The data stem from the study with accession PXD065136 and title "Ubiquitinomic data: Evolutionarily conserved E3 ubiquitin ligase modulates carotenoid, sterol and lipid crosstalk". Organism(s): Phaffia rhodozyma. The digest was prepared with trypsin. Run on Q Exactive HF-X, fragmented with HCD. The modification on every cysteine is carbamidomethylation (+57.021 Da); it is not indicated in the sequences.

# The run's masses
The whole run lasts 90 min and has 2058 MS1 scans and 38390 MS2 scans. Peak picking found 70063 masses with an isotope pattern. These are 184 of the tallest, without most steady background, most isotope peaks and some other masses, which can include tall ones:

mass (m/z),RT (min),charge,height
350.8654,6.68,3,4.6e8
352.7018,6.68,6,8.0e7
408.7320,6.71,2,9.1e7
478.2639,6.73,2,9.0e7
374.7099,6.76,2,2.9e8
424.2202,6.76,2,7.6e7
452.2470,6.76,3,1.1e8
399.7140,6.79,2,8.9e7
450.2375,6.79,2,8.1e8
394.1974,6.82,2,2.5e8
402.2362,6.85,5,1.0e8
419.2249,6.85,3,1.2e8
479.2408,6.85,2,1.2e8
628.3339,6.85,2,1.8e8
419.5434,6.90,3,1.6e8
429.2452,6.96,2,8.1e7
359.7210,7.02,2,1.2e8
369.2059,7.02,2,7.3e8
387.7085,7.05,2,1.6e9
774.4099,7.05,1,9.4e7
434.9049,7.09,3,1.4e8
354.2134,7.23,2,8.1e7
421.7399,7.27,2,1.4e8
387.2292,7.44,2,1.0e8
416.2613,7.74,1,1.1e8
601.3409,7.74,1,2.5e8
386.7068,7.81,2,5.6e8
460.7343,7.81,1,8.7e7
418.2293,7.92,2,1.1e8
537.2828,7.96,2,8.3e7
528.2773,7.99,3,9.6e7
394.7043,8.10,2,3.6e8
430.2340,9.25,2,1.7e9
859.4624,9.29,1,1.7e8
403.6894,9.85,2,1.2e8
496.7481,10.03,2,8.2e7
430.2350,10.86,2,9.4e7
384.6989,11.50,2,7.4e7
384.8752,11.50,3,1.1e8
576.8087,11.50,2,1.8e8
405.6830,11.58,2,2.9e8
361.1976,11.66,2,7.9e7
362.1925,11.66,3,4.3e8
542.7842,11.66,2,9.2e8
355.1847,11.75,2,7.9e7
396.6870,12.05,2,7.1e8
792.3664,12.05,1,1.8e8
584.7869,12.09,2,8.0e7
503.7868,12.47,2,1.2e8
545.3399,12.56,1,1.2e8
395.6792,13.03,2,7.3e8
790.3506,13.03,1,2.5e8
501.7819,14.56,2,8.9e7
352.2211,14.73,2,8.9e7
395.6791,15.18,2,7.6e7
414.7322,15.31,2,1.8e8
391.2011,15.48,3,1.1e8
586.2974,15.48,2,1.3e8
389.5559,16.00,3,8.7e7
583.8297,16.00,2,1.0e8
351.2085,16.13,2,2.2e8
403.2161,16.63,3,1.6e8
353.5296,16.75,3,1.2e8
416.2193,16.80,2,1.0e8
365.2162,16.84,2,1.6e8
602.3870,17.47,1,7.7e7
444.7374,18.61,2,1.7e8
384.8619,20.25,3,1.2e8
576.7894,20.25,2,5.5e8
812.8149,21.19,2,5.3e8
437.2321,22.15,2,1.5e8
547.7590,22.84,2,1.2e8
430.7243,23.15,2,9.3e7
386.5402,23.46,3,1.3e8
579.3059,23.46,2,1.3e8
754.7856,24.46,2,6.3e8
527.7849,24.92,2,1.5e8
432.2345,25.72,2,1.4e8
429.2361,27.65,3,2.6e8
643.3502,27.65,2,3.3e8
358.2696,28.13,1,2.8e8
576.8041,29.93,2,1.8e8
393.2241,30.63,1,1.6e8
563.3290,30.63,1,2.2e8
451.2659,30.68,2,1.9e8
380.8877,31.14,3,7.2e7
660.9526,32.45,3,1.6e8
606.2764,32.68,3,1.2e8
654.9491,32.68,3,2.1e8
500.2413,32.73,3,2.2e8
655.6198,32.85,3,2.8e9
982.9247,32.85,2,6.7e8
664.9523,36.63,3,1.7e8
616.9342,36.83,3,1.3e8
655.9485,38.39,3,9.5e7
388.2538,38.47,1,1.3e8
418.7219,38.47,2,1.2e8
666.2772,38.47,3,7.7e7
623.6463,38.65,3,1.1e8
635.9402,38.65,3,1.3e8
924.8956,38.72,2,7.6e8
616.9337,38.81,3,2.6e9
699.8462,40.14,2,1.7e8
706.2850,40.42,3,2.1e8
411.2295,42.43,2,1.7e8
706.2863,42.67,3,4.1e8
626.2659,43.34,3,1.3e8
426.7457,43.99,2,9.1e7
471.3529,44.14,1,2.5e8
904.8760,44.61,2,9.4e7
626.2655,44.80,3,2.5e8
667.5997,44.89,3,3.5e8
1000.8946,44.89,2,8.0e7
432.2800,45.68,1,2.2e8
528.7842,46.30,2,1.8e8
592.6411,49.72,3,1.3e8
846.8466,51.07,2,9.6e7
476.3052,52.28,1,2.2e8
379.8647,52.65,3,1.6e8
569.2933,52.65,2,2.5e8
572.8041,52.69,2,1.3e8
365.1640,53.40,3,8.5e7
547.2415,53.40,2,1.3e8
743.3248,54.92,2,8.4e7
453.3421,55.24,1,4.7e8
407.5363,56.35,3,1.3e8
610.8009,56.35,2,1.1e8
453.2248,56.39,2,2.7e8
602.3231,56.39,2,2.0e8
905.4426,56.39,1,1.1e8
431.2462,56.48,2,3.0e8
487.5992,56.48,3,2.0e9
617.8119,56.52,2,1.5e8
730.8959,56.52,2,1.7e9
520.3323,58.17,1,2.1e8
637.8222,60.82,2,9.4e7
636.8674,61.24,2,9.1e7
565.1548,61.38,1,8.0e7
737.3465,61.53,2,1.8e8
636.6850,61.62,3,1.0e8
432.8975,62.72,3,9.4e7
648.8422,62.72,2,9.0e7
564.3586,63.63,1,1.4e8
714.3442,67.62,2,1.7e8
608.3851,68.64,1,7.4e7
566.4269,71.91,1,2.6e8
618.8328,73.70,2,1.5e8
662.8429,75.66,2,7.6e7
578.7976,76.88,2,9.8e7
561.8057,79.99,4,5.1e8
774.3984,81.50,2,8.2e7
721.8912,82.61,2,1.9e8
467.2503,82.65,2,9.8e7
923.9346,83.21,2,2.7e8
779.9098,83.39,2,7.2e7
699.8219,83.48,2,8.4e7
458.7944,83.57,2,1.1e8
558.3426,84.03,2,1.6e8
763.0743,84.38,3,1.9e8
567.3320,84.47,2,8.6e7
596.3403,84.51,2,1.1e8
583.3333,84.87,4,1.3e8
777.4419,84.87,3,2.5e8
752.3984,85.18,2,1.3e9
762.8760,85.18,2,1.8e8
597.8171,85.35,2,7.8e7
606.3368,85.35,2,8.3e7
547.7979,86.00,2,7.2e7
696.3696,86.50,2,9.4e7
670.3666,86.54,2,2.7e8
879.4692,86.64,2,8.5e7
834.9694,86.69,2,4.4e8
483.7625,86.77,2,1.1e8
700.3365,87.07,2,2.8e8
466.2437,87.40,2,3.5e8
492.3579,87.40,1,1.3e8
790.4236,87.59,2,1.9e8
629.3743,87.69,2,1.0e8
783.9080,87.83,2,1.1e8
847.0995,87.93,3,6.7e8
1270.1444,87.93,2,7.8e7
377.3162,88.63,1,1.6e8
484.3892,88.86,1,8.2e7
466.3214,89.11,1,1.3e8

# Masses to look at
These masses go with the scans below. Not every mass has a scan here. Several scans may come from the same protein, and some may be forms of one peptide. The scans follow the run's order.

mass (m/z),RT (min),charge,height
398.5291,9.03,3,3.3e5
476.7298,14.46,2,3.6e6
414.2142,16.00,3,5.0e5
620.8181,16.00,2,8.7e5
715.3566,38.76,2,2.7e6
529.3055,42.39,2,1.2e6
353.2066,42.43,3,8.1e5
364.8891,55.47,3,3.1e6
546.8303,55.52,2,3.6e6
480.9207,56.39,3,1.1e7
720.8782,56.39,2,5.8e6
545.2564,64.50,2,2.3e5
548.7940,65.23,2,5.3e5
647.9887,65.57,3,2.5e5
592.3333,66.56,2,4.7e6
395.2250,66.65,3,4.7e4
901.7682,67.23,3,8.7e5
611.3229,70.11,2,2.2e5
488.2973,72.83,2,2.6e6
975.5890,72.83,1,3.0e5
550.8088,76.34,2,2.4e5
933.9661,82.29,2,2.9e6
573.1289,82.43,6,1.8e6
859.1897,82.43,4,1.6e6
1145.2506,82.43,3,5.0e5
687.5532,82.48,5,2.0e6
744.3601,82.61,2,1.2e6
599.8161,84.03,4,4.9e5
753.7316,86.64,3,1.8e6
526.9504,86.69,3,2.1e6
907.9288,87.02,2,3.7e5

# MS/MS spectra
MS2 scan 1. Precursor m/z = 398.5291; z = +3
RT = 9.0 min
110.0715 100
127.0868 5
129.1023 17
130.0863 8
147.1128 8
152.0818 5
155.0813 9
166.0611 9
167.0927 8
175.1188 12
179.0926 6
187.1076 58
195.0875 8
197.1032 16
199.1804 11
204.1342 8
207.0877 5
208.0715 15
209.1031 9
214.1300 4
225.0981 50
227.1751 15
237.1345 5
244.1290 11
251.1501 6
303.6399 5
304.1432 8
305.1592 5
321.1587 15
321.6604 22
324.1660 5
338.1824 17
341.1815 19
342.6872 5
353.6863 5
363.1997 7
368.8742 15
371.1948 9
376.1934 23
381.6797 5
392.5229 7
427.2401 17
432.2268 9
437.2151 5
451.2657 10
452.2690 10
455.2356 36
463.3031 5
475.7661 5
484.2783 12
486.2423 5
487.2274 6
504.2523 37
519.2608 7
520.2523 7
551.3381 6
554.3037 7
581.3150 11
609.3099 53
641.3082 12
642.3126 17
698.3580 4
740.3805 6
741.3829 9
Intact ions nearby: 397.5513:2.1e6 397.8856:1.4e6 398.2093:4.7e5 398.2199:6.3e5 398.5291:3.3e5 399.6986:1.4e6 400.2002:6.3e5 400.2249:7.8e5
Candidate peptides:
* HAEVTHSPMGK: 99%
From: GMP synthase [glutamine-hydrolyzing] (A0A0F7SW37, Phaffia rhodozyma)
Identified fragments: y1 (147.1128); y2 (204.1342); y4 (432.2268); y5 (519.2608); b2 (209.1031); b4 (437.2151); b7^2 (381.6797); y1-H2O (129.1023); y1-NH3 (130.0863); y2-NH3 (187.1076); b5-H2O (520.2523); precursor-H2O^3 (392.5229); int. VTH (338.1824); imm H (110.0715)

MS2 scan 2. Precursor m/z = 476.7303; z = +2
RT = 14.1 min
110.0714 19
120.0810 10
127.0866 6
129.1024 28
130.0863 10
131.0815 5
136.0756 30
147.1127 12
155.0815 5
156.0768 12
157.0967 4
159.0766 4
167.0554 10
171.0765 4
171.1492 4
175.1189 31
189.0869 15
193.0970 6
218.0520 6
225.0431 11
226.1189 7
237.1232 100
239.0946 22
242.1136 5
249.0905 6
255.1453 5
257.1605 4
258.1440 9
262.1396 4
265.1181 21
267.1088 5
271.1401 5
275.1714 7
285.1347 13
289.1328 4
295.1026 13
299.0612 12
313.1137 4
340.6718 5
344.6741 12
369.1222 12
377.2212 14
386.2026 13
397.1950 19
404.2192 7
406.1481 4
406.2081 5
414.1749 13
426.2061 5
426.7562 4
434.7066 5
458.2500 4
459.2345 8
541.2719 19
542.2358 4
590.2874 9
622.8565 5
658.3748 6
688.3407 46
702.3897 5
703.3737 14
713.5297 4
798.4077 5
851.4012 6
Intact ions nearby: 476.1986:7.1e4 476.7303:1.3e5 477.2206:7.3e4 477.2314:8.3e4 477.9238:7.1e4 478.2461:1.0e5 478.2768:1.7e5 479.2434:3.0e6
Candidate peptides:
* TYFHEQK: 99%
From: Aspartate-trna ligase (A0A0F7SRC0, Phaffia rhodozyma)
Identified fragments: y1 (147.1127); y2 (275.1714); y4 (541.2719); y4^2 (271.1401); y5 (688.3407); y5^2 (344.6741); y6 (851.4012); y6^2 (426.2061); b2 (265.1181); y1-H2O (129.1024); y1-NH3 (130.0863); y2-H2O (257.1605); y2-NH3 (258.1440); y3-H2O (386.2026); a2 (237.1232); int. HE (267.1088); int. FH (285.1347); int. FHE (414.1749); int. FHEQ (542.2358); imm H (110.0714); imm F (120.0810); imm Y (136.0756)

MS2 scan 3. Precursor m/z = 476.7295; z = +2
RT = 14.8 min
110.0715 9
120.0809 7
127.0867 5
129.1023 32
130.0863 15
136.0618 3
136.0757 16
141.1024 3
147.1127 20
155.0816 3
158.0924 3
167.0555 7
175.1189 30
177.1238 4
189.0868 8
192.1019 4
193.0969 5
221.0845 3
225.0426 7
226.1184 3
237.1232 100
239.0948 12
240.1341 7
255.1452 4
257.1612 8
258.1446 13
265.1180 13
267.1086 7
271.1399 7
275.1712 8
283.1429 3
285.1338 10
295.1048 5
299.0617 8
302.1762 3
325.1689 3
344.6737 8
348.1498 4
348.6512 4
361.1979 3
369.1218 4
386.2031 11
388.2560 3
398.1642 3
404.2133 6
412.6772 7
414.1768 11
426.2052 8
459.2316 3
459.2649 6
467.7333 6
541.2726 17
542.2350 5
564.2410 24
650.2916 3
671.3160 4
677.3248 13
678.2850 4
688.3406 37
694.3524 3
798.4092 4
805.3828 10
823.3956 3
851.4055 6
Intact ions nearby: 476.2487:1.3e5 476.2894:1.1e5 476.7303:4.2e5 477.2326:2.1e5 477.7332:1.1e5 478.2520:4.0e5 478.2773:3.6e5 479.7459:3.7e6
The same precursor as scan 2. The peaks in common include scan 2's y1, y2, y4, y4^2, y5, y5^2, y6 and y6^2.
Candidate peptides:
* TYFHEQK: 99%
From: Aspartate-trna ligase (A0A0F7SRC0, Phaffia rhodozyma)
Identified fragments: y1 (147.1127); y2 (275.1712); y3 (404.2133); y4 (541.2726); y4^2 (271.1399); y5 (688.3406); y5^2 (344.6737); y6 (851.4055); y6^2 (426.2052); b2 (265.1180); b5 (678.2850); y1-H2O (129.1023); y1-NH3 (130.0863); y2-H2O (257.1612); y2-NH3 (258.1446); y3-H2O (386.2031); y5-NH3 (671.3160); a2 (237.1232); a5 (650.2916); int. HE (267.1086); int. FH (285.1338); int. FHE (414.1768); int. FHEQ (542.2350); imm H (110.0715); imm F (120.0809); imm Y (136.0757)

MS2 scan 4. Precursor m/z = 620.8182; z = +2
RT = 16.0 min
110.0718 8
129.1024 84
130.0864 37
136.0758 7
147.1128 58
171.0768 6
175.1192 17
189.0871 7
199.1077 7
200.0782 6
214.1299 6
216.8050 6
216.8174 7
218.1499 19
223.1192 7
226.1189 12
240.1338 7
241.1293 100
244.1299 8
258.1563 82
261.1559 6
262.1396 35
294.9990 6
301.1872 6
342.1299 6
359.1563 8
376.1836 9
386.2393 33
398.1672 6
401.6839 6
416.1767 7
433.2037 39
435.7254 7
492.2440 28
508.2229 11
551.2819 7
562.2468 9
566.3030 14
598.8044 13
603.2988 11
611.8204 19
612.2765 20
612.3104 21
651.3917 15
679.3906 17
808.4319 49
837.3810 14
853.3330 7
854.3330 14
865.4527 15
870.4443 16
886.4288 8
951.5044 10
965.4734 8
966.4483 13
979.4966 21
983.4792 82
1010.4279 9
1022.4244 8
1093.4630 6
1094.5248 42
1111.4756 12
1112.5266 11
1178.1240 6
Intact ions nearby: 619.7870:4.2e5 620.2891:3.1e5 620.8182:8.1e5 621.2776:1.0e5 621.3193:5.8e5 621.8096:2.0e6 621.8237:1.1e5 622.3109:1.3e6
Candidate peptides:
* TRPPNLEGNDK: 99%
From: Uncharacterized conserved protein (A0A0F7SK20, Phaffia rhodozyma)
Identified fragments: y1 (147.1128); y2 (262.1396); y3 (376.1836); y4 (433.2037); y5 (562.2468); y8 (886.4288); y9 (983.4792); y9^2 (492.2440); b2 (258.1563); b5 (566.3030); b6 (679.3906); b7 (808.4319); b8 (865.4527); b9 (979.4966); b10 (1094.5248); y1-H2O (129.1024); y1-NH3 (130.0864); y2-H2O (244.1299); y3-NH3 (359.1563); y4-NH3 (416.1767); y9-H2O (965.4734); y9-NH3 (966.4483); b2-NH3 (241.1293); a6 (651.3917); a9 (951.5044); precursor-NH3^2 (612.3104); int. PPNLE (551.2819)

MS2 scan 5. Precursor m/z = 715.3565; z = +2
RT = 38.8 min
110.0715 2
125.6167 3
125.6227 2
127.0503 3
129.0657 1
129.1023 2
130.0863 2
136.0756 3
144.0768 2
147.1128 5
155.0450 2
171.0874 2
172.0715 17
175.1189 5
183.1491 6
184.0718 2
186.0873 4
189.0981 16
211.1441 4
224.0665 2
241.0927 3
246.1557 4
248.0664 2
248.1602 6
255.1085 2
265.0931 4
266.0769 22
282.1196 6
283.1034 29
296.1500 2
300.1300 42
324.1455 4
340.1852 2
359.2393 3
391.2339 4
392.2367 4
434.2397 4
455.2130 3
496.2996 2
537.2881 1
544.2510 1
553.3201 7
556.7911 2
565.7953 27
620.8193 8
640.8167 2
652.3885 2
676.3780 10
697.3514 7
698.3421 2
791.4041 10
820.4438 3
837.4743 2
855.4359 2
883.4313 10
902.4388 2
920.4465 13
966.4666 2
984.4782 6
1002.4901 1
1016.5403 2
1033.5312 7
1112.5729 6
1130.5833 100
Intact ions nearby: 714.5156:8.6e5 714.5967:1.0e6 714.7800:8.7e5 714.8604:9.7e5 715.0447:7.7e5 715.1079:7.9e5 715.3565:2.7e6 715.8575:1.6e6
Candidate peptides:
* NGQPLEDK[GG]WTK: 99%
From: Uncharacterized conserved protein (A0A0F7SK20, Phaffia rhodozyma)
Identified fragments: y1 (147.1128); y2 (248.1602); y3 (434.2397); y4 (676.3780); y5 (791.4041); y6 (920.4465); y7 (1033.5312); y8 (1130.5833); y8^2 (565.7953); b2 (172.0715); b3 (300.1300); y1-H2O (129.1023); y1-NH3 (130.0863); y6-H2O (902.4388); y8-H2O (1112.5729); y8-H2O^2 (556.7911); y9-H2O^2 (620.8193); b2-NH3 (155.0450); b3-H2O (282.1196); b3-NH3 (283.1034); a2 (144.0768); int. PL-CO (183.1491); int. GQ (186.0873); int. PL (211.1441); int. PLE (340.1852); int. PLED (455.2130); int. DK[GG]W (544.2510); int. PLEDK[GG] (697.3514); int. PLEDK[GG]W (883.4313)

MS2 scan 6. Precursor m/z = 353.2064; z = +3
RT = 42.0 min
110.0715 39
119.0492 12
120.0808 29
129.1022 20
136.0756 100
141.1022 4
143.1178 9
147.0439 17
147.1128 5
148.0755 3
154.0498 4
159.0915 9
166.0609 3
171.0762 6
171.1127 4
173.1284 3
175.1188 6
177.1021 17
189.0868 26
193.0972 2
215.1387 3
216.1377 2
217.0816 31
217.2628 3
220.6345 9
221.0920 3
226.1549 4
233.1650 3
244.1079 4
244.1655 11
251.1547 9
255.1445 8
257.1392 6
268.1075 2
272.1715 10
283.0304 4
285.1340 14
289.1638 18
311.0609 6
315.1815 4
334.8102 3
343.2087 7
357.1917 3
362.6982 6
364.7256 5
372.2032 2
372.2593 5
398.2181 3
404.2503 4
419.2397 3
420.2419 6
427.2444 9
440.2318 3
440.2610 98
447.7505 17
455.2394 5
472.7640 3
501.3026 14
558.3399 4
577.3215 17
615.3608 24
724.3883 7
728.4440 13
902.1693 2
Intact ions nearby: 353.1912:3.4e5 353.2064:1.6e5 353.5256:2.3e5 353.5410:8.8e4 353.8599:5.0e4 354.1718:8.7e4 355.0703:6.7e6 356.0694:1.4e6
Candidate peptides:
* ISELGWKPK: 90%
From: GMP synthase [glutamine-hydrolyzing] (A0A0F7SW37, Phaffia rhodozyma)
Identified fragments: y1 (147.1128); y2 (244.1655); y3 (372.2593); y4 (558.3399); y5 (615.3608); y6 (728.4440); y6^2 (364.7256); y8^2 (472.7640); y1-H2O (129.1022); y2-H2O (226.1549); y7-H2O^2 (420.2419); a2 (173.1284); imm W (159.0915)

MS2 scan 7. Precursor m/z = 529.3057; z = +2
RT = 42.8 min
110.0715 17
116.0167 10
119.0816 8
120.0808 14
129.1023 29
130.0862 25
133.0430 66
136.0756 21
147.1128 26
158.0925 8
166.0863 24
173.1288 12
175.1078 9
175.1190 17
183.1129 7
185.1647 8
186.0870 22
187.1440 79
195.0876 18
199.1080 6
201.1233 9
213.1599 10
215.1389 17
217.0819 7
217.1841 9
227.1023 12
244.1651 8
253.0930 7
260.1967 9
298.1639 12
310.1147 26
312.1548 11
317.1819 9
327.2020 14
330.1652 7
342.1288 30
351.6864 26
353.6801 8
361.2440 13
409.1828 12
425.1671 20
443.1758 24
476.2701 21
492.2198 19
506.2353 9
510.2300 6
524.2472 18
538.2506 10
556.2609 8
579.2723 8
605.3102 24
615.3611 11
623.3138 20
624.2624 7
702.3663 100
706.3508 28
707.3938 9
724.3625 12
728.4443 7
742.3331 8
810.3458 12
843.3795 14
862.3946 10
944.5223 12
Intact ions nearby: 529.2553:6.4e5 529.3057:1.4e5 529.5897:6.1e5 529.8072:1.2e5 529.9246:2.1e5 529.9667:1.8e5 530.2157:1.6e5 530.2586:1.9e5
The same neutral mass as scan 6, in a different charge state. Recurring here: scan 6's y1, y2, y5 and y6.
Candidate peptides:
* ISELGWKPK: 90%
From: GMP synthase [glutamine-hydrolyzing] (A0A0F7SW37, Phaffia rhodozyma)
Identified fragments: y1 (147.1128); y2 (244.1651); y5 (615.3611); y6 (728.4443); y8 (944.5223); b2 (201.1233); b3 (330.1652); y1-H2O (129.1023); y1-NH3 (130.0862); b2-H2O (183.1129); b3-H2O (312.1548); a2 (173.1288)
Looks chimeric with: TIGHDVTCPEDTIK, charge 3, m/z 529.26; its peaks: b2 (215.1389); y2 (260.1967); y3 (361.2440); y4 (476.2701); b5 (524.2472); y5 (605.3102); b6 (623.3138); y6 (702.3663); b7 (724.3625); y7 (862.3946)

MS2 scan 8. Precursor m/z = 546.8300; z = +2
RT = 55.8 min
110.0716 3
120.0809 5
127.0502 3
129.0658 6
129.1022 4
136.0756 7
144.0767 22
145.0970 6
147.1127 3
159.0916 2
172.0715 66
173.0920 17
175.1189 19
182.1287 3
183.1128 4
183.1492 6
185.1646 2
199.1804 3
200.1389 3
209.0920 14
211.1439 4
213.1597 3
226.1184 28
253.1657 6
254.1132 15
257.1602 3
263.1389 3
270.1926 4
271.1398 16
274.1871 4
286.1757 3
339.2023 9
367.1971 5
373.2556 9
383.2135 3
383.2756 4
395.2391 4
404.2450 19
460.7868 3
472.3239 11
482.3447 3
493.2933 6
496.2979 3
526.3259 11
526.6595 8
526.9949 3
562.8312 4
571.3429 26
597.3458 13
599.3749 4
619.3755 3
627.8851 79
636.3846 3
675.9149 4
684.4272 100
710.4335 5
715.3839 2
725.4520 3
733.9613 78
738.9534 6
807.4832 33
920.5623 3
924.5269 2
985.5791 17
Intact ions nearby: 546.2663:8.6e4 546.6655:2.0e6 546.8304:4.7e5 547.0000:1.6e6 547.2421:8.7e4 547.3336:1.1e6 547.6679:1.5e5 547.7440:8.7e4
Candidate peptides:
* TALPLTLAHR: 99%
From: Uncharacterized conserved protein (A0A0F7SK20, Phaffia rhodozyma)
Identified fragments: y1 (175.1189); y3 (383.2135); y4 (496.2979); y5 (597.3458); y7 (807.4832); y7^2 (404.2450); y8 (920.5623); y8^2 (460.7868); b2 (173.0920); b3 (286.1757); y7-H2O^2 (395.2391); a2 (145.0970); imm H (110.0716)

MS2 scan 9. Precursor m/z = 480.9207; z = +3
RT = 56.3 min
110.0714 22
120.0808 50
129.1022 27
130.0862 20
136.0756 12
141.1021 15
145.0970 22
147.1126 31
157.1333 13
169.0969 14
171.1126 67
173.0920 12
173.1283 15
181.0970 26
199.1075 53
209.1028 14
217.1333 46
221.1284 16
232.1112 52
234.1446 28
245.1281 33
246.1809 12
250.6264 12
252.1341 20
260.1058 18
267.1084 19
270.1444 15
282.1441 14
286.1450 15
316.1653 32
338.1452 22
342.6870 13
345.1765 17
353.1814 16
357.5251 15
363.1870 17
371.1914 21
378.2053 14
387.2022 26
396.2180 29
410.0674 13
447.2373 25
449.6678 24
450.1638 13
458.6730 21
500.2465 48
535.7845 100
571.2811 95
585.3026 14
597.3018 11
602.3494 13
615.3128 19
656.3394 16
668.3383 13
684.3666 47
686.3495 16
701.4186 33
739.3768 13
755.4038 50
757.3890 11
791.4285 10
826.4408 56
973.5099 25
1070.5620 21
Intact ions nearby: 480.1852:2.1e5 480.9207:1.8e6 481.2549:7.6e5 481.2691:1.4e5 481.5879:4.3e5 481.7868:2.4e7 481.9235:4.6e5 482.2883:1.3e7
Candidate peptides:
* TPTAPFAAIAHESK: 95%
From: GMP synthase [glutamine-hydrolyzing] (A0A0F7SW37, Phaffia rhodozyma)
Identified fragments: y1 (147.1126); y2 (234.1446); y3 (363.1870); y4 (500.2465); y4^2 (250.6264); y5 (571.2811); y5^2 (286.1450); y6 (684.3666); y6^2 (342.6870); y7 (755.4038); y7^2 (378.2053); y8 (826.4408); y9 (973.5099); y10 (1070.5620); y10^2 (535.7845); y13^3 (447.2373); b2 (199.1075); b4 (371.1914); b6 (615.3128); b7 (686.3495); b8 (757.3890); y1-H2O (129.1022); y1-NH3 (130.0862); y3-H2O (345.1765); y3-H2O^2 (173.0920); b2-H2O (181.0970); b3-H2O (282.1441); b4-H2O (353.1814); b6-H2O (597.3018); b7-H2O (668.3383); b8-H2O (739.3768); a2 (171.1126); int. AP-CO (141.1021); int. AP (169.0969); int. AH (209.1028); int. PF-CO (217.1333); int. PF (245.1281); int. PTA-H2O (252.1341); int. HE (267.1084); int. PTA (270.1444); int. APF (316.1653); int. AHE (338.1452); int. APFA (387.2022); int. PTAPFA (585.3026); imm H (110.0714); imm F (120.0808)

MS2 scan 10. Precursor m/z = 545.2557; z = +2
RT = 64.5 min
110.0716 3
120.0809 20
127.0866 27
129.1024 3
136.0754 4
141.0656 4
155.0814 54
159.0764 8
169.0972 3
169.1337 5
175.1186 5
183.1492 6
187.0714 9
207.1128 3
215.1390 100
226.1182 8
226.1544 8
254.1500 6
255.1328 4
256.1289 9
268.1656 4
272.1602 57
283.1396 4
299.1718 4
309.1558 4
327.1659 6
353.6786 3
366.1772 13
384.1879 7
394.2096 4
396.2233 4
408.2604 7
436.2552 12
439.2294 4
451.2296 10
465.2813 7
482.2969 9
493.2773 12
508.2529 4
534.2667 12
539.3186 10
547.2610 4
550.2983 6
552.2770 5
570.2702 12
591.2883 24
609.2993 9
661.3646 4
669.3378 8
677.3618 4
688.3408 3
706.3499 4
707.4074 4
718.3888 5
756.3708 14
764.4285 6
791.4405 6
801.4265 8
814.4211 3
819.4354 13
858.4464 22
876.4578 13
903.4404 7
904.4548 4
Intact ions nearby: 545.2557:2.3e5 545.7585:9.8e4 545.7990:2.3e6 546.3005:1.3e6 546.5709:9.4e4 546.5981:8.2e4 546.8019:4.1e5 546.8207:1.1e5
Candidate peptides:
* GEFSVMTYR: 90%
From: Aspartate-trna ligase (A0A0F7SRC0, Phaffia rhodozyma)
Identified fragments: y1 (175.1186); y3 (439.2294); y4 (570.2702); y5 (669.3378); y6 (756.3708); y7 (903.4404); b2 (187.0714); a2 (159.0764); imm F (120.0809); imm Y (136.0754)

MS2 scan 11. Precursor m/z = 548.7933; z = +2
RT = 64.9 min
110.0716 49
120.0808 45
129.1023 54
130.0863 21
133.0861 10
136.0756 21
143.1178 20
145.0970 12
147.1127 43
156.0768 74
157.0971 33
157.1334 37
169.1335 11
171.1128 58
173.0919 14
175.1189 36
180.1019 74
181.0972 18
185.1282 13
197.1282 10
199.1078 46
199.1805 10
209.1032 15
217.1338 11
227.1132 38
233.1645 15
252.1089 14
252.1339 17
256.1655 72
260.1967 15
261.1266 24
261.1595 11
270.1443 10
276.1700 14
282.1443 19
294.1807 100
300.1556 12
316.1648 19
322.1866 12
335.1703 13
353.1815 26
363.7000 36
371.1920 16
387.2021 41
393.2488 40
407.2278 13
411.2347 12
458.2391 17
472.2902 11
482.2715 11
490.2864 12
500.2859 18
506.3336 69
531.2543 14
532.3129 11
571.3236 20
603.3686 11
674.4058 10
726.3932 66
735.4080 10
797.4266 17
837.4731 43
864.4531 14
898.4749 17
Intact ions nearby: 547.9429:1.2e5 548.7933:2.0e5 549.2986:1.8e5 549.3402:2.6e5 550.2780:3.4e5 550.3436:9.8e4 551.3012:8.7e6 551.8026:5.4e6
Relative to scan 9, this peptide measures about 344.17 Da lighter. Recurring here: scan 9's b2 and b4. Moved by the same mass: that scan's y4 to 156.0768 (y1 here), y5 to 227.1132 (y2 here), y7 to 411.2347 (y4 here), y8 to 482.2715 (y5 here), y10 to 726.3932 (y7 here).
Candidate peptides:
* TPTAPFAAIAH: 99%
From: GMP synthase [glutamine-hydrolyzing] (A0A0F7SW37, Phaffia rhodozyma)
Identified fragments: y1 (156.0768); y2 (227.1132); y4 (411.2347); y5 (482.2715); y7 (726.3932); y7^2 (363.7000); y8 (797.4266); y9 (898.4749); b2 (199.1078); b3 (300.1556); b4 (371.1920); y2-H2O (209.1032); y3-H2O (322.1866); b2-H2O (181.0972); b3-H2O (282.1443); b4-H2O (353.1815); a2 (171.1128); int. PTA-H2O (252.1339); int. AAI (256.1655); int. PTA (270.1443); int. APF (316.1648); int. APFA (387.2021); int. PFAAI (500.2859); int. PFAAIA (571.3236); imm H (110.0716); imm F (120.0808)

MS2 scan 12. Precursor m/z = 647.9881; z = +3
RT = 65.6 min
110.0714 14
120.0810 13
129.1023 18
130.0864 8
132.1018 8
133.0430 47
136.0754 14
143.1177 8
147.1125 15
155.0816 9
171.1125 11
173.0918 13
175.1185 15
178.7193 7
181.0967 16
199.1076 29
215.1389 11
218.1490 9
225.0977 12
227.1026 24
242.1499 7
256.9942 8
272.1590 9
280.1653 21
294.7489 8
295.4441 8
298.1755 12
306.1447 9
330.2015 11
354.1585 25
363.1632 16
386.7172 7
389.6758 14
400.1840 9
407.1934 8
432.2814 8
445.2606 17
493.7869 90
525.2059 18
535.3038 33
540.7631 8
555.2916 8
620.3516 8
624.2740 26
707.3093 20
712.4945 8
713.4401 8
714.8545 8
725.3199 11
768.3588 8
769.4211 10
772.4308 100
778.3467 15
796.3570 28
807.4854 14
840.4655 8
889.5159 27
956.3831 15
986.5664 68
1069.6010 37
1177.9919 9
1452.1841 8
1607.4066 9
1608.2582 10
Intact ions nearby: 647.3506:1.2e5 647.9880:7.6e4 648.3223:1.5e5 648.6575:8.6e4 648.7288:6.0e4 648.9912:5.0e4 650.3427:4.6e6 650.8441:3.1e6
Candidate peptides:
* SHGDQVTACPPNFVTIAK: 99%
From: GMP synthase [glutamine-hydrolyzing] (A0A0F7SW37, Phaffia rhodozyma)
Identified fragments: y1 (147.1125); y2 (218.1490); y4 (432.2814); y8 (889.5159); y8^2 (445.2606); y9 (986.5664); y9^2 (493.7869); b2 (225.0977); b5 (525.2059); b6 (624.2740); b7 (725.3199); b7^2 (363.1632); b8 (796.3570); b9 (956.3831); y1-H2O (129.1023); y1-NH3 (130.0864); b7-H2O (707.3093); b7-H2O^2 (354.1585); b8-H2O (778.3467); b8-H2O^2 (389.6758); a8 (768.3588); int. TA-H2O (155.0816); int. TA (173.0918); int. TI (215.1389); int. VTA (272.1590); int. GDQV (400.1840); int. PPNFV (555.2916); imm H (110.0714); imm F (120.0810); imm C(cam) (133.0430)

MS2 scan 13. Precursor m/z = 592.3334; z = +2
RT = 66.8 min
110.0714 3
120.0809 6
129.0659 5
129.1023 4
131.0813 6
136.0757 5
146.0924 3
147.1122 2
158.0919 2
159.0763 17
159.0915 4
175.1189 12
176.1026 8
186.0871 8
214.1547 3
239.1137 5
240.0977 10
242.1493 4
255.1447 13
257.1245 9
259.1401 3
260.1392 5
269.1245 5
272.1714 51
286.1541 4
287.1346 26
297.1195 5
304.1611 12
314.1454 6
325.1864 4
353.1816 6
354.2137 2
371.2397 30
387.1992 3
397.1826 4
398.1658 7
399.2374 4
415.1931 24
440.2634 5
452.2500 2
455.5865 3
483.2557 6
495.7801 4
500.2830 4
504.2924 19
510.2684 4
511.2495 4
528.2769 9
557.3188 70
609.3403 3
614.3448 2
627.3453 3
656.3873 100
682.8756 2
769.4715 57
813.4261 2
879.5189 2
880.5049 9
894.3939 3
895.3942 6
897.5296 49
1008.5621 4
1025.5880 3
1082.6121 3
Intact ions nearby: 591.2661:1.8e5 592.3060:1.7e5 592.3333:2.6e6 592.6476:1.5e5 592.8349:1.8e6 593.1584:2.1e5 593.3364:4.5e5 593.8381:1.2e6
Candidate peptides:
* TGQQIVWVPR: 99%
From: Uncharacterized conserved protein (A0A0F7SK20, Phaffia rhodozyma)
Identified fragments: y1 (175.1189); y2 (272.1714); y3 (371.2397); y4 (557.3188); y5 (656.3873); y6 (769.4715); y7 (897.5296); y8 (1025.5880); y9 (1082.6121); b2 (159.0763); b3 (287.1346); b4 (415.1931); b5 (528.2769); b6 (627.3453); b7 (813.4261); y1-NH3 (158.0919); y2-NH3 (255.1447); y3-NH3 (354.2137); y7-NH3 (880.5049); y8-NH3 (1008.5621); b3-H2O (269.1245); b4-H2O (397.1826); b4-NH3 (398.1658); b5-H2O (510.2684); b5-NH3 (511.2495); b6-H2O (609.3403); a2 (131.0813); a3 (259.1401); a4 (387.1992); a5 (500.2830); int. GQ (186.0871); int. QI-CO (214.1547); int. QI (242.1493); int. QQ (257.1245); int. VW (286.1541); int. GQQ (314.1454); int. IVW (399.2374); imm W (159.0915)

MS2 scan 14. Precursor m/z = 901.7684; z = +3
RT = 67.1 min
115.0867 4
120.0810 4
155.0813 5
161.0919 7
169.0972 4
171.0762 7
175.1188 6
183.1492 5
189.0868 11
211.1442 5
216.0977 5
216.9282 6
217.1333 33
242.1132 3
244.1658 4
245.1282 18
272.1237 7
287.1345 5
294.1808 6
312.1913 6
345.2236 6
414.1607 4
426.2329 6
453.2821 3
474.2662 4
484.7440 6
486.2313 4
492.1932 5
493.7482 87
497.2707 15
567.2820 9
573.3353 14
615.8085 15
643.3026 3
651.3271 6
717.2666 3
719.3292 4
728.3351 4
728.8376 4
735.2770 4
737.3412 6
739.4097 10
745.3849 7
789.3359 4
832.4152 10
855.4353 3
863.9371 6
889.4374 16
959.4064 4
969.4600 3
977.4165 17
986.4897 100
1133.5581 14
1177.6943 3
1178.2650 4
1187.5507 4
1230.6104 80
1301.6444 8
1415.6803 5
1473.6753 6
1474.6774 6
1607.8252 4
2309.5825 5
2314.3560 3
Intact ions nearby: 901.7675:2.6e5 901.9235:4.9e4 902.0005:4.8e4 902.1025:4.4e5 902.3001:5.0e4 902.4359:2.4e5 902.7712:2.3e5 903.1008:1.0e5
Candidate peptides:
* TSTSDDQK[GG]PLTNAPFPGSGDVEAVR: 99%
From: Uncharacterized conserved protein (A0A0F7SK20, Phaffia rhodozyma)
Identified fragments: y1 (175.1188); y3 (345.2236); y4 (474.2662); y5 (573.3353); y7 (745.3849); y8 (832.4152); y9 (889.4374); y10 (986.4897); y10^2 (493.7482); y11 (1133.5581); y11^2 (567.2820); y12 (1230.6104); y12^2 (615.8085); y13 (1301.6444); y13^2 (651.3271); y14 (1415.6803); y17^2 (863.9371); b2 (189.0868); b5 (492.1932); b7 (735.2770); b8 (977.4165); b10 (1187.5507); b13 (1473.6753); b13^2 (737.3412); y10-NH3 (969.4600); y10-H2O^2 (484.7440); y17-NH3^2 (855.4353); b2-H2O (171.0762); b3-H2O (272.1237); b7-H2O (717.2666); b8-H2O (959.4064); b13-H2O^2 (728.3351); b13-NH3^2 (728.8376); a2 (161.0919); int. PG (155.0813); int. AP (169.0972); int. PL-CO (183.1492); int. PL (211.1442); int. TN (216.0977); int. PF-CO (217.1333); int. PGS (242.1132); int. PF (245.1282); int. TNA (287.1345); int. PLT-H2O (294.1808); int. PLT (312.1913); int. PGSGD (414.1607); int. PLTN (426.2329); int. K[GG]PL (453.2821); int. DQK[GG] (486.2313); int. PLTNA (497.2707); imm F (120.0810); b13+i (1474.6774)

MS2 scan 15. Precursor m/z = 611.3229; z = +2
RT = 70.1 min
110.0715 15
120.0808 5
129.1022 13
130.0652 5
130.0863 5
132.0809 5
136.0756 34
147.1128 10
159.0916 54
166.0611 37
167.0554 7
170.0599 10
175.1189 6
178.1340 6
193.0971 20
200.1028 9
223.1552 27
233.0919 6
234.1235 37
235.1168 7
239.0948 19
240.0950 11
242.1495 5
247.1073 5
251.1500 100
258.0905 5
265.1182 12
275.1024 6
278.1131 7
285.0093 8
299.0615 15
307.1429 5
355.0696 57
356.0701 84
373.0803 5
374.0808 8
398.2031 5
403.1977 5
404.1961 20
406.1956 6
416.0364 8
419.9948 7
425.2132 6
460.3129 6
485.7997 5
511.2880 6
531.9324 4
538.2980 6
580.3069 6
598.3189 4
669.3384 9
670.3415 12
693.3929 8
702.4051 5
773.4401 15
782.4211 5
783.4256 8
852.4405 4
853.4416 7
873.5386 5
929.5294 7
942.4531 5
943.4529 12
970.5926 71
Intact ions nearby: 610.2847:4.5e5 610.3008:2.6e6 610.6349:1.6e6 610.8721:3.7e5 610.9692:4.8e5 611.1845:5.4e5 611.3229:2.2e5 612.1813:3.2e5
Candidate peptides:
* EYGVADIEVVK: 90%
From: GMP synthase [glutamine-hydrolyzing] (A0A0F7SW37, Phaffia rhodozyma)
Identified fragments: y1 (147.1128); y6 (702.4051); y7 (773.4401); y9 (929.5294); y1-H2O (129.1022); y1-NH3 (130.0863); b2-H2O (275.1024); a2 (265.1182); imm Y (136.0756)
Looks chimeric with: YNCLMLSYR, charge 2, m/z 610.28; its peaks: y1 (175.1189); b2 (278.1131); y3 (425.2132); y4 (538.2980); y5 (669.3384); y6 (782.4211); y7 (942.4531)

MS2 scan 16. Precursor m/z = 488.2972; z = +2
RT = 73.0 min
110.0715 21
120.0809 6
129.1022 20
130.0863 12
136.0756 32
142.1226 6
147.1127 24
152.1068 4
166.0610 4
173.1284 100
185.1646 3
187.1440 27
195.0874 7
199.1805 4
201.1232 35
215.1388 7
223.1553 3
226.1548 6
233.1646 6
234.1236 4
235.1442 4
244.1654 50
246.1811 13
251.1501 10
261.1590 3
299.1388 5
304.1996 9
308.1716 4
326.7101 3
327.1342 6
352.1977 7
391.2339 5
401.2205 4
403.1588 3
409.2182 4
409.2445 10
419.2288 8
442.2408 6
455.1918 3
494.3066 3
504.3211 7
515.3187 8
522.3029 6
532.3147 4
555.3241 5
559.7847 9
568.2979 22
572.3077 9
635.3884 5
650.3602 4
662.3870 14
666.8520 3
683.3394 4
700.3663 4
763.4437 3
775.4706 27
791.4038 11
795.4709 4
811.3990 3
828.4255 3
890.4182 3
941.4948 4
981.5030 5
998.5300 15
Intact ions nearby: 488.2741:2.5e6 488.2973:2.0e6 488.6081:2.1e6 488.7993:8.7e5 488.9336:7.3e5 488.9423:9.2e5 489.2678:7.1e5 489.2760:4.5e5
Candidate peptides:
* TVLFTGIPK: 99%
From: Uncharacterized conserved protein (A0A0F7SK20, Phaffia rhodozyma)
Identified fragments: y1 (147.1127); y2 (244.1654); y5 (515.3187); y6 (662.3870); y7 (775.4706); b2 (201.1232); y1-H2O (129.1022); y1-NH3 (130.0863); y2-H2O (226.1548); a2 (173.1284); int. LF-CO (233.1646); int. LF (261.1590); int. LFTG (419.2288); imm F (120.0809)
Looks chimeric with: LTLHGLQQYYVK, charge 3, m/z 488.27; its peaks: b2 (215.1388); y2 (246.1811); y3 (409.2445); b5 (522.3029); y4 (572.3077); b6 (635.3884); y5 (700.3663); b7 (763.4437); y6 (828.4255); y8 (998.5300)

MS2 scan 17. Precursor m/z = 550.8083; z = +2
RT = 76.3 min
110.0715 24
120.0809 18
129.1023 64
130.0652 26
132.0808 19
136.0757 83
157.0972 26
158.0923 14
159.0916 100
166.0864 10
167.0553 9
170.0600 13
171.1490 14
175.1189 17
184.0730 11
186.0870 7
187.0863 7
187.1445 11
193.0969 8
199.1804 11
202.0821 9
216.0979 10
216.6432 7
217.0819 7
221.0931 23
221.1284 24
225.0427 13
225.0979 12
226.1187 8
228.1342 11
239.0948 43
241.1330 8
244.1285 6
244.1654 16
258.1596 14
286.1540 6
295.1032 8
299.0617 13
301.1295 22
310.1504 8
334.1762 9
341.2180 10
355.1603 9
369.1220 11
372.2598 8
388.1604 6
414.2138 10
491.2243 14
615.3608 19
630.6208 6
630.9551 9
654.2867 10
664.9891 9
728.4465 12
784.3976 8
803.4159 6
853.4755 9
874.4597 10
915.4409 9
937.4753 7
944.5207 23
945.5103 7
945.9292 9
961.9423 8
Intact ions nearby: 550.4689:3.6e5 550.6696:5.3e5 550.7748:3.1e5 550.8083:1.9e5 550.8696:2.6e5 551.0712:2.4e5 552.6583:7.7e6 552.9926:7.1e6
Against scan 6, this peptide measures about 43.00 Da heavier. Shared peaks include scan 6's y2, y3, y5 and y6.
Candidate peptides:
* [Carbamyl]-ISELGWKPK: 85%
From: GMP synthase [glutamine-hydrolyzing] (A0A0F7SW37, Phaffia rhodozyma)
Identified fragments: y2 (244.1654); y3 (372.2598); y5 (615.3608); y6 (728.4465); y8 (944.5207); b1 (157.0972); b2 (244.1285); b2-H2O (226.1187); b3-H2O (355.1603); b8-NH3 (937.4753); a1 (129.1023); imm W (159.0916)

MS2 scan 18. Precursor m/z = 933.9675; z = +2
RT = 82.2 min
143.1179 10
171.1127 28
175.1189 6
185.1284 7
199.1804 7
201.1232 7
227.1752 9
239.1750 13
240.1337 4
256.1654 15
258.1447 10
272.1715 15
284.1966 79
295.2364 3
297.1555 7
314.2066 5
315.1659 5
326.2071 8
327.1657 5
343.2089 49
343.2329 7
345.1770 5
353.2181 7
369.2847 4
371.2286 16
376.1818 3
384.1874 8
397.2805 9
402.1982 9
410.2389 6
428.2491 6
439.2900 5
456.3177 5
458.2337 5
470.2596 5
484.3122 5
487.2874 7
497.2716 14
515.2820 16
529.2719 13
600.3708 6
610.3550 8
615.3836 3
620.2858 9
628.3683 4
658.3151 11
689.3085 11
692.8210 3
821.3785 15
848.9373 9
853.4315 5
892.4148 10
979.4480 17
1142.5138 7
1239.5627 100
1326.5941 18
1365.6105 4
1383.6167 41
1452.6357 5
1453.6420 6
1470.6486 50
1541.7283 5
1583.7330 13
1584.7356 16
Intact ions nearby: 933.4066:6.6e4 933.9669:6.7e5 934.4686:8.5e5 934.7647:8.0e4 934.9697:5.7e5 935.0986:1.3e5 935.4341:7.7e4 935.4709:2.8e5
Candidate peptides:
* GIILSGSPYSAYEADAPR: 99%
From: GMP synthase [glutamine-hydrolyzing] (A0A0F7SW37, Phaffia rhodozyma)
Identified fragments: y1 (175.1189); y2 (272.1715); y3 (343.2089); y4 (458.2337); y5 (529.2719); y6 (658.3151); y7 (821.3785); y8 (892.4148); y9 (979.4480); y10 (1142.5138); y11 (1239.5627); y11^2 (620.2858); y12 (1326.5941); y13 (1383.6167); y14 (1470.6486); y15 (1583.7330); b2 (171.1127); b3 (284.1966); b4 (397.2805); b5 (484.3122); b7 (628.3683); y13-H2O (1365.6105); y14-H2O (1452.6357); b7-H2O (610.3550); a2 (143.1179); a4 (369.2847); a5 (456.3177); a7 (600.3708); int. II-CO (199.1804); int. LS (201.1232); int. II (227.1752); int. LSG-H2O (240.1337); int. LSG (258.1447); int. ILS (314.2066); int. LSGS (345.1770); int. ILSG (371.2286); y14-H2O+i (1453.6420); y15+i (1584.7356)

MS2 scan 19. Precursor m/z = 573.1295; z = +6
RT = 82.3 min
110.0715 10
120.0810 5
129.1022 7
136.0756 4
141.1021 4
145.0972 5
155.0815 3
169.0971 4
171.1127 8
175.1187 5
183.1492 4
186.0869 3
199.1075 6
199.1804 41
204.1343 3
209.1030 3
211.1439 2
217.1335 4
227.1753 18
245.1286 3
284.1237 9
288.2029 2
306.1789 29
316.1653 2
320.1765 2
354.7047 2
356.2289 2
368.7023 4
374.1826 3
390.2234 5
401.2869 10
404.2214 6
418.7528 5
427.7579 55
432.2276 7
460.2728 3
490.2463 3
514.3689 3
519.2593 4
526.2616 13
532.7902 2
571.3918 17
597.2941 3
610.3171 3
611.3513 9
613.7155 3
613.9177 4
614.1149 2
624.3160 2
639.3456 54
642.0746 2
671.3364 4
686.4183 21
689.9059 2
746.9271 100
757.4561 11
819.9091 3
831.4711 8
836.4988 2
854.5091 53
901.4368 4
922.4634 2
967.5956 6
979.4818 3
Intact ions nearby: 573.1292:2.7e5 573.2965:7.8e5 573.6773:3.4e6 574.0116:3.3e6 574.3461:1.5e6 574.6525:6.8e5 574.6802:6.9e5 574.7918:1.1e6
Relative to scan 1, this peptide measures about 2240.17 Da heavier. Shared peaks include scan 1's y2, y4 and y5.
Candidate peptides:
* TPTAPFAAIAHESKPIYGIQFHAEVTHSPMGK: 90%
From: GMP synthase [glutamine-hydrolyzing] (A0A0F7SW37, Phaffia rhodozyma)
Identified fragments: y2 (204.1343); y4 (432.2276); y5 (519.2593); y11^2 (597.2941); y15^2 (819.9091); y16^2 (901.4368); y18^3 (671.3364); b2 (199.1075); y1-H2O (129.1022); a2 (171.1127); imm H (110.0715); imm F (120.0810); imm Y (136.0756)

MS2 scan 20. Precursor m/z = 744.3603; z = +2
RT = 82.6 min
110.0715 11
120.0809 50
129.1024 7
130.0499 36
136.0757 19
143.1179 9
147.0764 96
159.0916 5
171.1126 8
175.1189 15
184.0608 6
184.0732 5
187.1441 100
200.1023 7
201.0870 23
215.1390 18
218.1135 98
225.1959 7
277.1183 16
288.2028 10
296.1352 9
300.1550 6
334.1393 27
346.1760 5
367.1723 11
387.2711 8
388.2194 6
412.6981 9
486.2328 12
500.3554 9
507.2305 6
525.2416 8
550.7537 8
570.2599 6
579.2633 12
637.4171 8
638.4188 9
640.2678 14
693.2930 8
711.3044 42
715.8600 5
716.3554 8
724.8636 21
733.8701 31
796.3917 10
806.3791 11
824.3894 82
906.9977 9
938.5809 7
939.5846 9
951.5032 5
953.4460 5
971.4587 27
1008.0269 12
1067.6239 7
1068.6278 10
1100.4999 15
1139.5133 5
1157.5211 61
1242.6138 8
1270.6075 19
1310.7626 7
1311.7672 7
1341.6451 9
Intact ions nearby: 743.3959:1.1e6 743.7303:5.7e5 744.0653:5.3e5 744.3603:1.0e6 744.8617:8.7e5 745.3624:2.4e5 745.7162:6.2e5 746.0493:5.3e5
Candidate peptides:
* TGHASADALFEGLAQ: 99%
From: GMP synthase [glutamine-hydrolyzing] (A0A0F7SW37, Phaffia rhodozyma)
Identified fragments: y1 (147.0764); y2 (218.1135); y4 (388.2194); b3 (296.1352); b4 (367.1723); b6 (525.2416); b7 (640.2678); b8 (711.3044); b9 (824.3894); b9^2 (412.6981); b10 (971.4587); b10^2 (486.2328); b11 (1100.4999); b11^2 (550.7537); b12 (1157.5211); b12^2 (579.2633); b13 (1270.6075); b14 (1341.6451); y1-NH3 (130.0499); y2-H2O (200.1023); y2-NH3 (201.0870); b6-H2O (507.2305); b8-H2O (693.2930); b9-H2O (806.3791); b10-H2O (953.4460); b12-H2O (1139.5133); b12-H2O^2 (570.2599); a9 (796.3917); a13 (1242.6138); int. GL-CO (143.1179); int. GL (171.1126); int. FE (277.1183); int. DAL (300.1550); int. FEG (334.1393); imm H (110.0715); imm F (120.0809)

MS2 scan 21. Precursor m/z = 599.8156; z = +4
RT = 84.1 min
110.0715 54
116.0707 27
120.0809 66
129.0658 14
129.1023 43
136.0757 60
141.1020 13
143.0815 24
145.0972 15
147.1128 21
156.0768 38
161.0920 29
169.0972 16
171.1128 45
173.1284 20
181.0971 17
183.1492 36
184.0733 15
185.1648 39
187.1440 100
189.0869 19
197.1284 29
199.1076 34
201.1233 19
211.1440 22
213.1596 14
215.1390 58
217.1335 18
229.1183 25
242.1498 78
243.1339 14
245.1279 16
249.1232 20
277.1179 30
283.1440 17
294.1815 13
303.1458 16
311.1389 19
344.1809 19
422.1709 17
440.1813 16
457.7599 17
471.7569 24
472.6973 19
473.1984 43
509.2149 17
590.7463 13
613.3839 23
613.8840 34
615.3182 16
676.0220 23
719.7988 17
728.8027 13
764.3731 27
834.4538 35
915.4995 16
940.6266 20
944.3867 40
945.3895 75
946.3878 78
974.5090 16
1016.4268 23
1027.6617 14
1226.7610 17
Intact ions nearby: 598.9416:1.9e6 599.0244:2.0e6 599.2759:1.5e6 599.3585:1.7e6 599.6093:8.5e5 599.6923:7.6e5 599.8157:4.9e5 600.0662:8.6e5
Candidate peptides:
* TPTAPFAAIAHESKPIYGIQFH: 85%
From: GMP synthase [glutamine-hydrolyzing] (A0A0F7SW37, Phaffia rhodozyma)
Identified fragments: y1 (156.0768); y2 (303.1458); y6 (764.3731); y8 (974.5090); y18^3 (676.0220); b2 (199.1076); b6 (615.3182); b2-H2O (181.0971); a2 (171.1128); imm H (110.0715); imm F (120.0809); imm Y (136.0757)

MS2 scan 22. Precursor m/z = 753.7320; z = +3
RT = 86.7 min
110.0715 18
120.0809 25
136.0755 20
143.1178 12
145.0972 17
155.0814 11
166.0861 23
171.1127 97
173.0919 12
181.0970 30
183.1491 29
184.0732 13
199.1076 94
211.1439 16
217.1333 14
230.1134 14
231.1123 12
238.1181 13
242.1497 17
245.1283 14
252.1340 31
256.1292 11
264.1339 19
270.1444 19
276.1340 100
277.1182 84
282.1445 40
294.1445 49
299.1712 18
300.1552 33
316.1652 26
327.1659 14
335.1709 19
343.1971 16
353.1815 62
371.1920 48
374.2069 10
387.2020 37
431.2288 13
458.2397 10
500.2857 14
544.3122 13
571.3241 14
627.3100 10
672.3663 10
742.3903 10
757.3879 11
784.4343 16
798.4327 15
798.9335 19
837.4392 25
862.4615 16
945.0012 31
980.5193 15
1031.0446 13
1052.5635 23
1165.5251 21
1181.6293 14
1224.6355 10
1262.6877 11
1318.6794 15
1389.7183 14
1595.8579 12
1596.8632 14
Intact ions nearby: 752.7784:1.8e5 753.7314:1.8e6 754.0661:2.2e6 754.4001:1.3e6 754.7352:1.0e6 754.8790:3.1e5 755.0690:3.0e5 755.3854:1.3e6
Relative to scan 21, the neutral mass is about 137.06 Da lighter. Shared peaks include that scan's b2. Moved by the same mass: scan 21's y2 to 166.0861 (y1 here), y6 to 627.3100 (y5 here).
Candidate peptides:
* TPTAPFAAIAHESKPIYGIQF: 99%
From: GMP synthase [glutamine-hydrolyzing] (A0A0F7SW37, Phaffia rhodozyma)
Identified fragments: y1 (166.0861); y2 (294.1445); y5 (627.3100); y10 (1181.6293); y11 (1318.6794); y12 (1389.7183); y17^2 (945.0012); y18^2 (980.5193); y19^2 (1031.0446); b2 (199.1076); b3 (300.1552); b4 (371.1920); b8 (757.3879); y2-H2O (276.1340); y2-NH3 (277.1182); b2-H2O (181.0970); b3-H2O (282.1445); b4-H2O (353.1815); a2 (171.1127); a4 (343.1971); int. TA-CO (145.0972); int. TA-H2O (155.0814); int. TA (173.0919); int. PI-CO (183.1491); int. PI (211.1439); int. PF-CO (217.1333); int. IQ (242.1497); int. PF (245.1283); int. PTA-H2O (252.1340); int. PTA (270.1444); int. GIQ (299.1712); int. APF (316.1652); int. PIY (374.2069); int. APFA (387.2020); int. PIYG (431.2288); int. PFAAI (500.2857); int. PIYGI (544.3122); int. PFAAIA (571.3241); int. PIYGIQ (672.3663); imm H (110.0715); imm F (120.0809); imm Y (136.0755)

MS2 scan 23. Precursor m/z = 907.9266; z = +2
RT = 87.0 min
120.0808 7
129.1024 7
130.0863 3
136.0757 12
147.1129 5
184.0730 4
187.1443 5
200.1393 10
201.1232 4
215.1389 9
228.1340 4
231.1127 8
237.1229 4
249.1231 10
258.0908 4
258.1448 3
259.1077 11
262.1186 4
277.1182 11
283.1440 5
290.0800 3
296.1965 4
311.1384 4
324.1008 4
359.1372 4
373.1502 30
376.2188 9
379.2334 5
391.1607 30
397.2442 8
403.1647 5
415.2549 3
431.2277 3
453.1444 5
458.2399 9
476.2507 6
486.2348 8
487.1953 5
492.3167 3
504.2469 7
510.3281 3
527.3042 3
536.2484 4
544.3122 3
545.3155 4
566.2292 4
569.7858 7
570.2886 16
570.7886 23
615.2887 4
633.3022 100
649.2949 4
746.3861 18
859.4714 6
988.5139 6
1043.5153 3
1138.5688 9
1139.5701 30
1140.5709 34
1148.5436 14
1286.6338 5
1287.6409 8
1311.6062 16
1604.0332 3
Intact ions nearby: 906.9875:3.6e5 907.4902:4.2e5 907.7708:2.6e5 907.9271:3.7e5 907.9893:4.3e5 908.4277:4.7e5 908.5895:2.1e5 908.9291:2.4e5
Candidate peptides:
* EFNIYCELLPCTQK: 99%
From: GMP synthase [glutamine-hydrolyzing] (A0A0F7SW37, Phaffia rhodozyma)
Identified fragments: y1 (147.1129); y3 (376.2188); y4 (536.2484); y5 (633.3022); y6 (746.3861); y7 (859.4714); y8 (988.5139); y9 (1148.5436); y10 (1311.6062); b2 (277.1182); b3 (391.1607); b4 (504.2469); y1-H2O (129.1024); y1-NH3 (130.0863); y2-NH3 (258.1448); y5-H2O (615.2887); b2-H2O (259.1077); b3-H2O (373.1502); b4-H2O (486.2348); b5-H2O (649.2949); a2 (249.1231); a4 (476.2507); int. NI-CO (200.1393); int. NI (228.1340); int. PC (258.0908); int. FN (262.1186); int. CE (290.0800); int. YC (324.1008); int. PCT (359.1372); int. CEL (403.1647); int. YCE (453.1444); int. PCTQ (487.1953); int. IYCE (566.2292); imm F (120.0808); imm Y (136.0757)

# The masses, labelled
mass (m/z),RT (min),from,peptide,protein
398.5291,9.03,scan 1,HAEVTHSPMGK,GMP synthase [glutamine-hydrolyzing] (A0A0F7SW37)
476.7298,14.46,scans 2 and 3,TYFHEQK,Aspartate-trna ligase (A0A0F7SRC0)
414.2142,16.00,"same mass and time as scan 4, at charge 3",TRPPNLEGNDK,Uncharacterized conserved protein (A0A0F7SK20)
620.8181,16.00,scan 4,TRPPNLEGNDK,Uncharacterized conserved protein (A0A0F7SK20)
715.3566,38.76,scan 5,NGQPLEDK[GG]WTK,Uncharacterized conserved protein (A0A0F7SK20)
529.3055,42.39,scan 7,ISELGWKPK,GMP synthase [glutamine-hydrolyzing] (A0A0F7SW37)
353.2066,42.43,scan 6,ISELGWKPK,GMP synthase [glutamine-hydrolyzing] (A0A0F7SW37)
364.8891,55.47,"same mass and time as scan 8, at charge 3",TALPLTLAHR,Uncharacterized conserved protein (A0A0F7SK20)
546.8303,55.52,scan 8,TALPLTLAHR,Uncharacterized conserved protein (A0A0F7SK20)
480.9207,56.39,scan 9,TPTAPFAAIAHESK,GMP synthase [glutamine-hydrolyzing] (A0A0F7SW37)
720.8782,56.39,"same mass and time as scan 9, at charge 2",TPTAPFAAIAHESK,GMP synthase [glutamine-hydrolyzing] (A0A0F7SW37)
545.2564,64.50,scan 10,GEFSVMTYR,Aspartate-trna ligase (A0A0F7SRC0)
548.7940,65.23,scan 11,TPTAPFAAIAH,GMP synthase [glutamine-hydrolyzing] (A0A0F7SW37)
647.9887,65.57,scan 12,SHGDQVTACPPNFVTIAK,GMP synthase [glutamine-hydrolyzing] (A0A0F7SW37)
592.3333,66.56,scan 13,TGQQIVWVPR,Uncharacterized conserved protein (A0A0F7SK20)
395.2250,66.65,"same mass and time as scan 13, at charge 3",TGQQIVWVPR,Uncharacterized conserved protein (A0A0F7SK20)
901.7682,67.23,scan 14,TSTSDDQK[GG]PLTNAPFPGSGDVEAVR,Uncharacterized conserved protein (A0A0F7SK20)
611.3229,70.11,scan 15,EYGVADIEVVK,GMP synthase [glutamine-hydrolyzing] (A0A0F7SW37)
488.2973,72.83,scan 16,TVLFTGIPK,Uncharacterized conserved protein (A0A0F7SK20)
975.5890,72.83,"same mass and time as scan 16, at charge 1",TVLFTGIPK,Uncharacterized conserved protein (A0A0F7SK20)
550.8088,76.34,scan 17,[Carbamyl]-ISELGWKPK,GMP synthase [glutamine-hydrolyzing] (A0A0F7SW37)
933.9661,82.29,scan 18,GIILSGSPYSAYEADAPR,GMP synthase [glutamine-hydrolyzing] (A0A0F7SW37)
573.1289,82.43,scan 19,TPTAPFAAIAHESKPIYGIQFHAEVTHSPMGK,GMP synthase [glutamine-hydrolyzing] (A0A0F7SW37)
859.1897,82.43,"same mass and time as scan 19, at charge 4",TPTAPFAAIAHESKPIYGIQFHAEVTHSPMGK,GMP synthase [glutamine-hydrolyzing] (A0A0F7SW37)
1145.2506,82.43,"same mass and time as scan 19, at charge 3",TPTAPFAAIAHESKPIYGIQFHAEVTHSPMGK,GMP synthase [glutamine-hydrolyzing] (A0A0F7SW37)
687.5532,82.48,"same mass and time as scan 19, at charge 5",TPTAPFAAIAHESKPIYGIQFHAEVTHSPMGK,GMP synthase [glutamine-hydrolyzing] (A0A0F7SW37)
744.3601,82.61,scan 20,TGHASADALFEGLAQ,GMP synthase [glutamine-hydrolyzing] (A0A0F7SW37)
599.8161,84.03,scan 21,TPTAPFAAIAHESKPIYGIQFH,GMP synthase [glutamine-hydrolyzing] (A0A0F7SW37)
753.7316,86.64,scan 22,TPTAPFAAIAHESKPIYGIQF,GMP synthase [glutamine-hydrolyzing] (A0A0F7SW37)
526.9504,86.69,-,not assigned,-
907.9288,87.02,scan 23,EFNIYCELLPCTQK,GMP synthase [glutamine-hydrolyzing] (A0A0F7SW37)

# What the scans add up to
- Scans 1, 6, 7, 9, 11, 12, 15, 17, 18, 19, 20, 21, 22 and 23: 12 peptides of GMP synthase [glutamine-hydrolyzing] (A0A0F7SW37, Phaffia rhodozyma). These scans cover residues 36-76, 115-140 and 147-196 of its 543 residues.
- Scans 2, 3 and 10: 2 peptides of Aspartate-trna ligase (A0A0F7SRC0, Phaffia rhodozyma). These scans cover residues 85-91 and 230-238 of its 548 residues.
- Scans 4, 5, 8, 13, 14 and 16: 6 peptides of Uncharacterized conserved protein (A0A0F7SK20, Phaffia rhodozyma). These scans cover residues 192-200, 271-281, 737-746, 772-796, 811-821 and 845-854 of its 901 residues.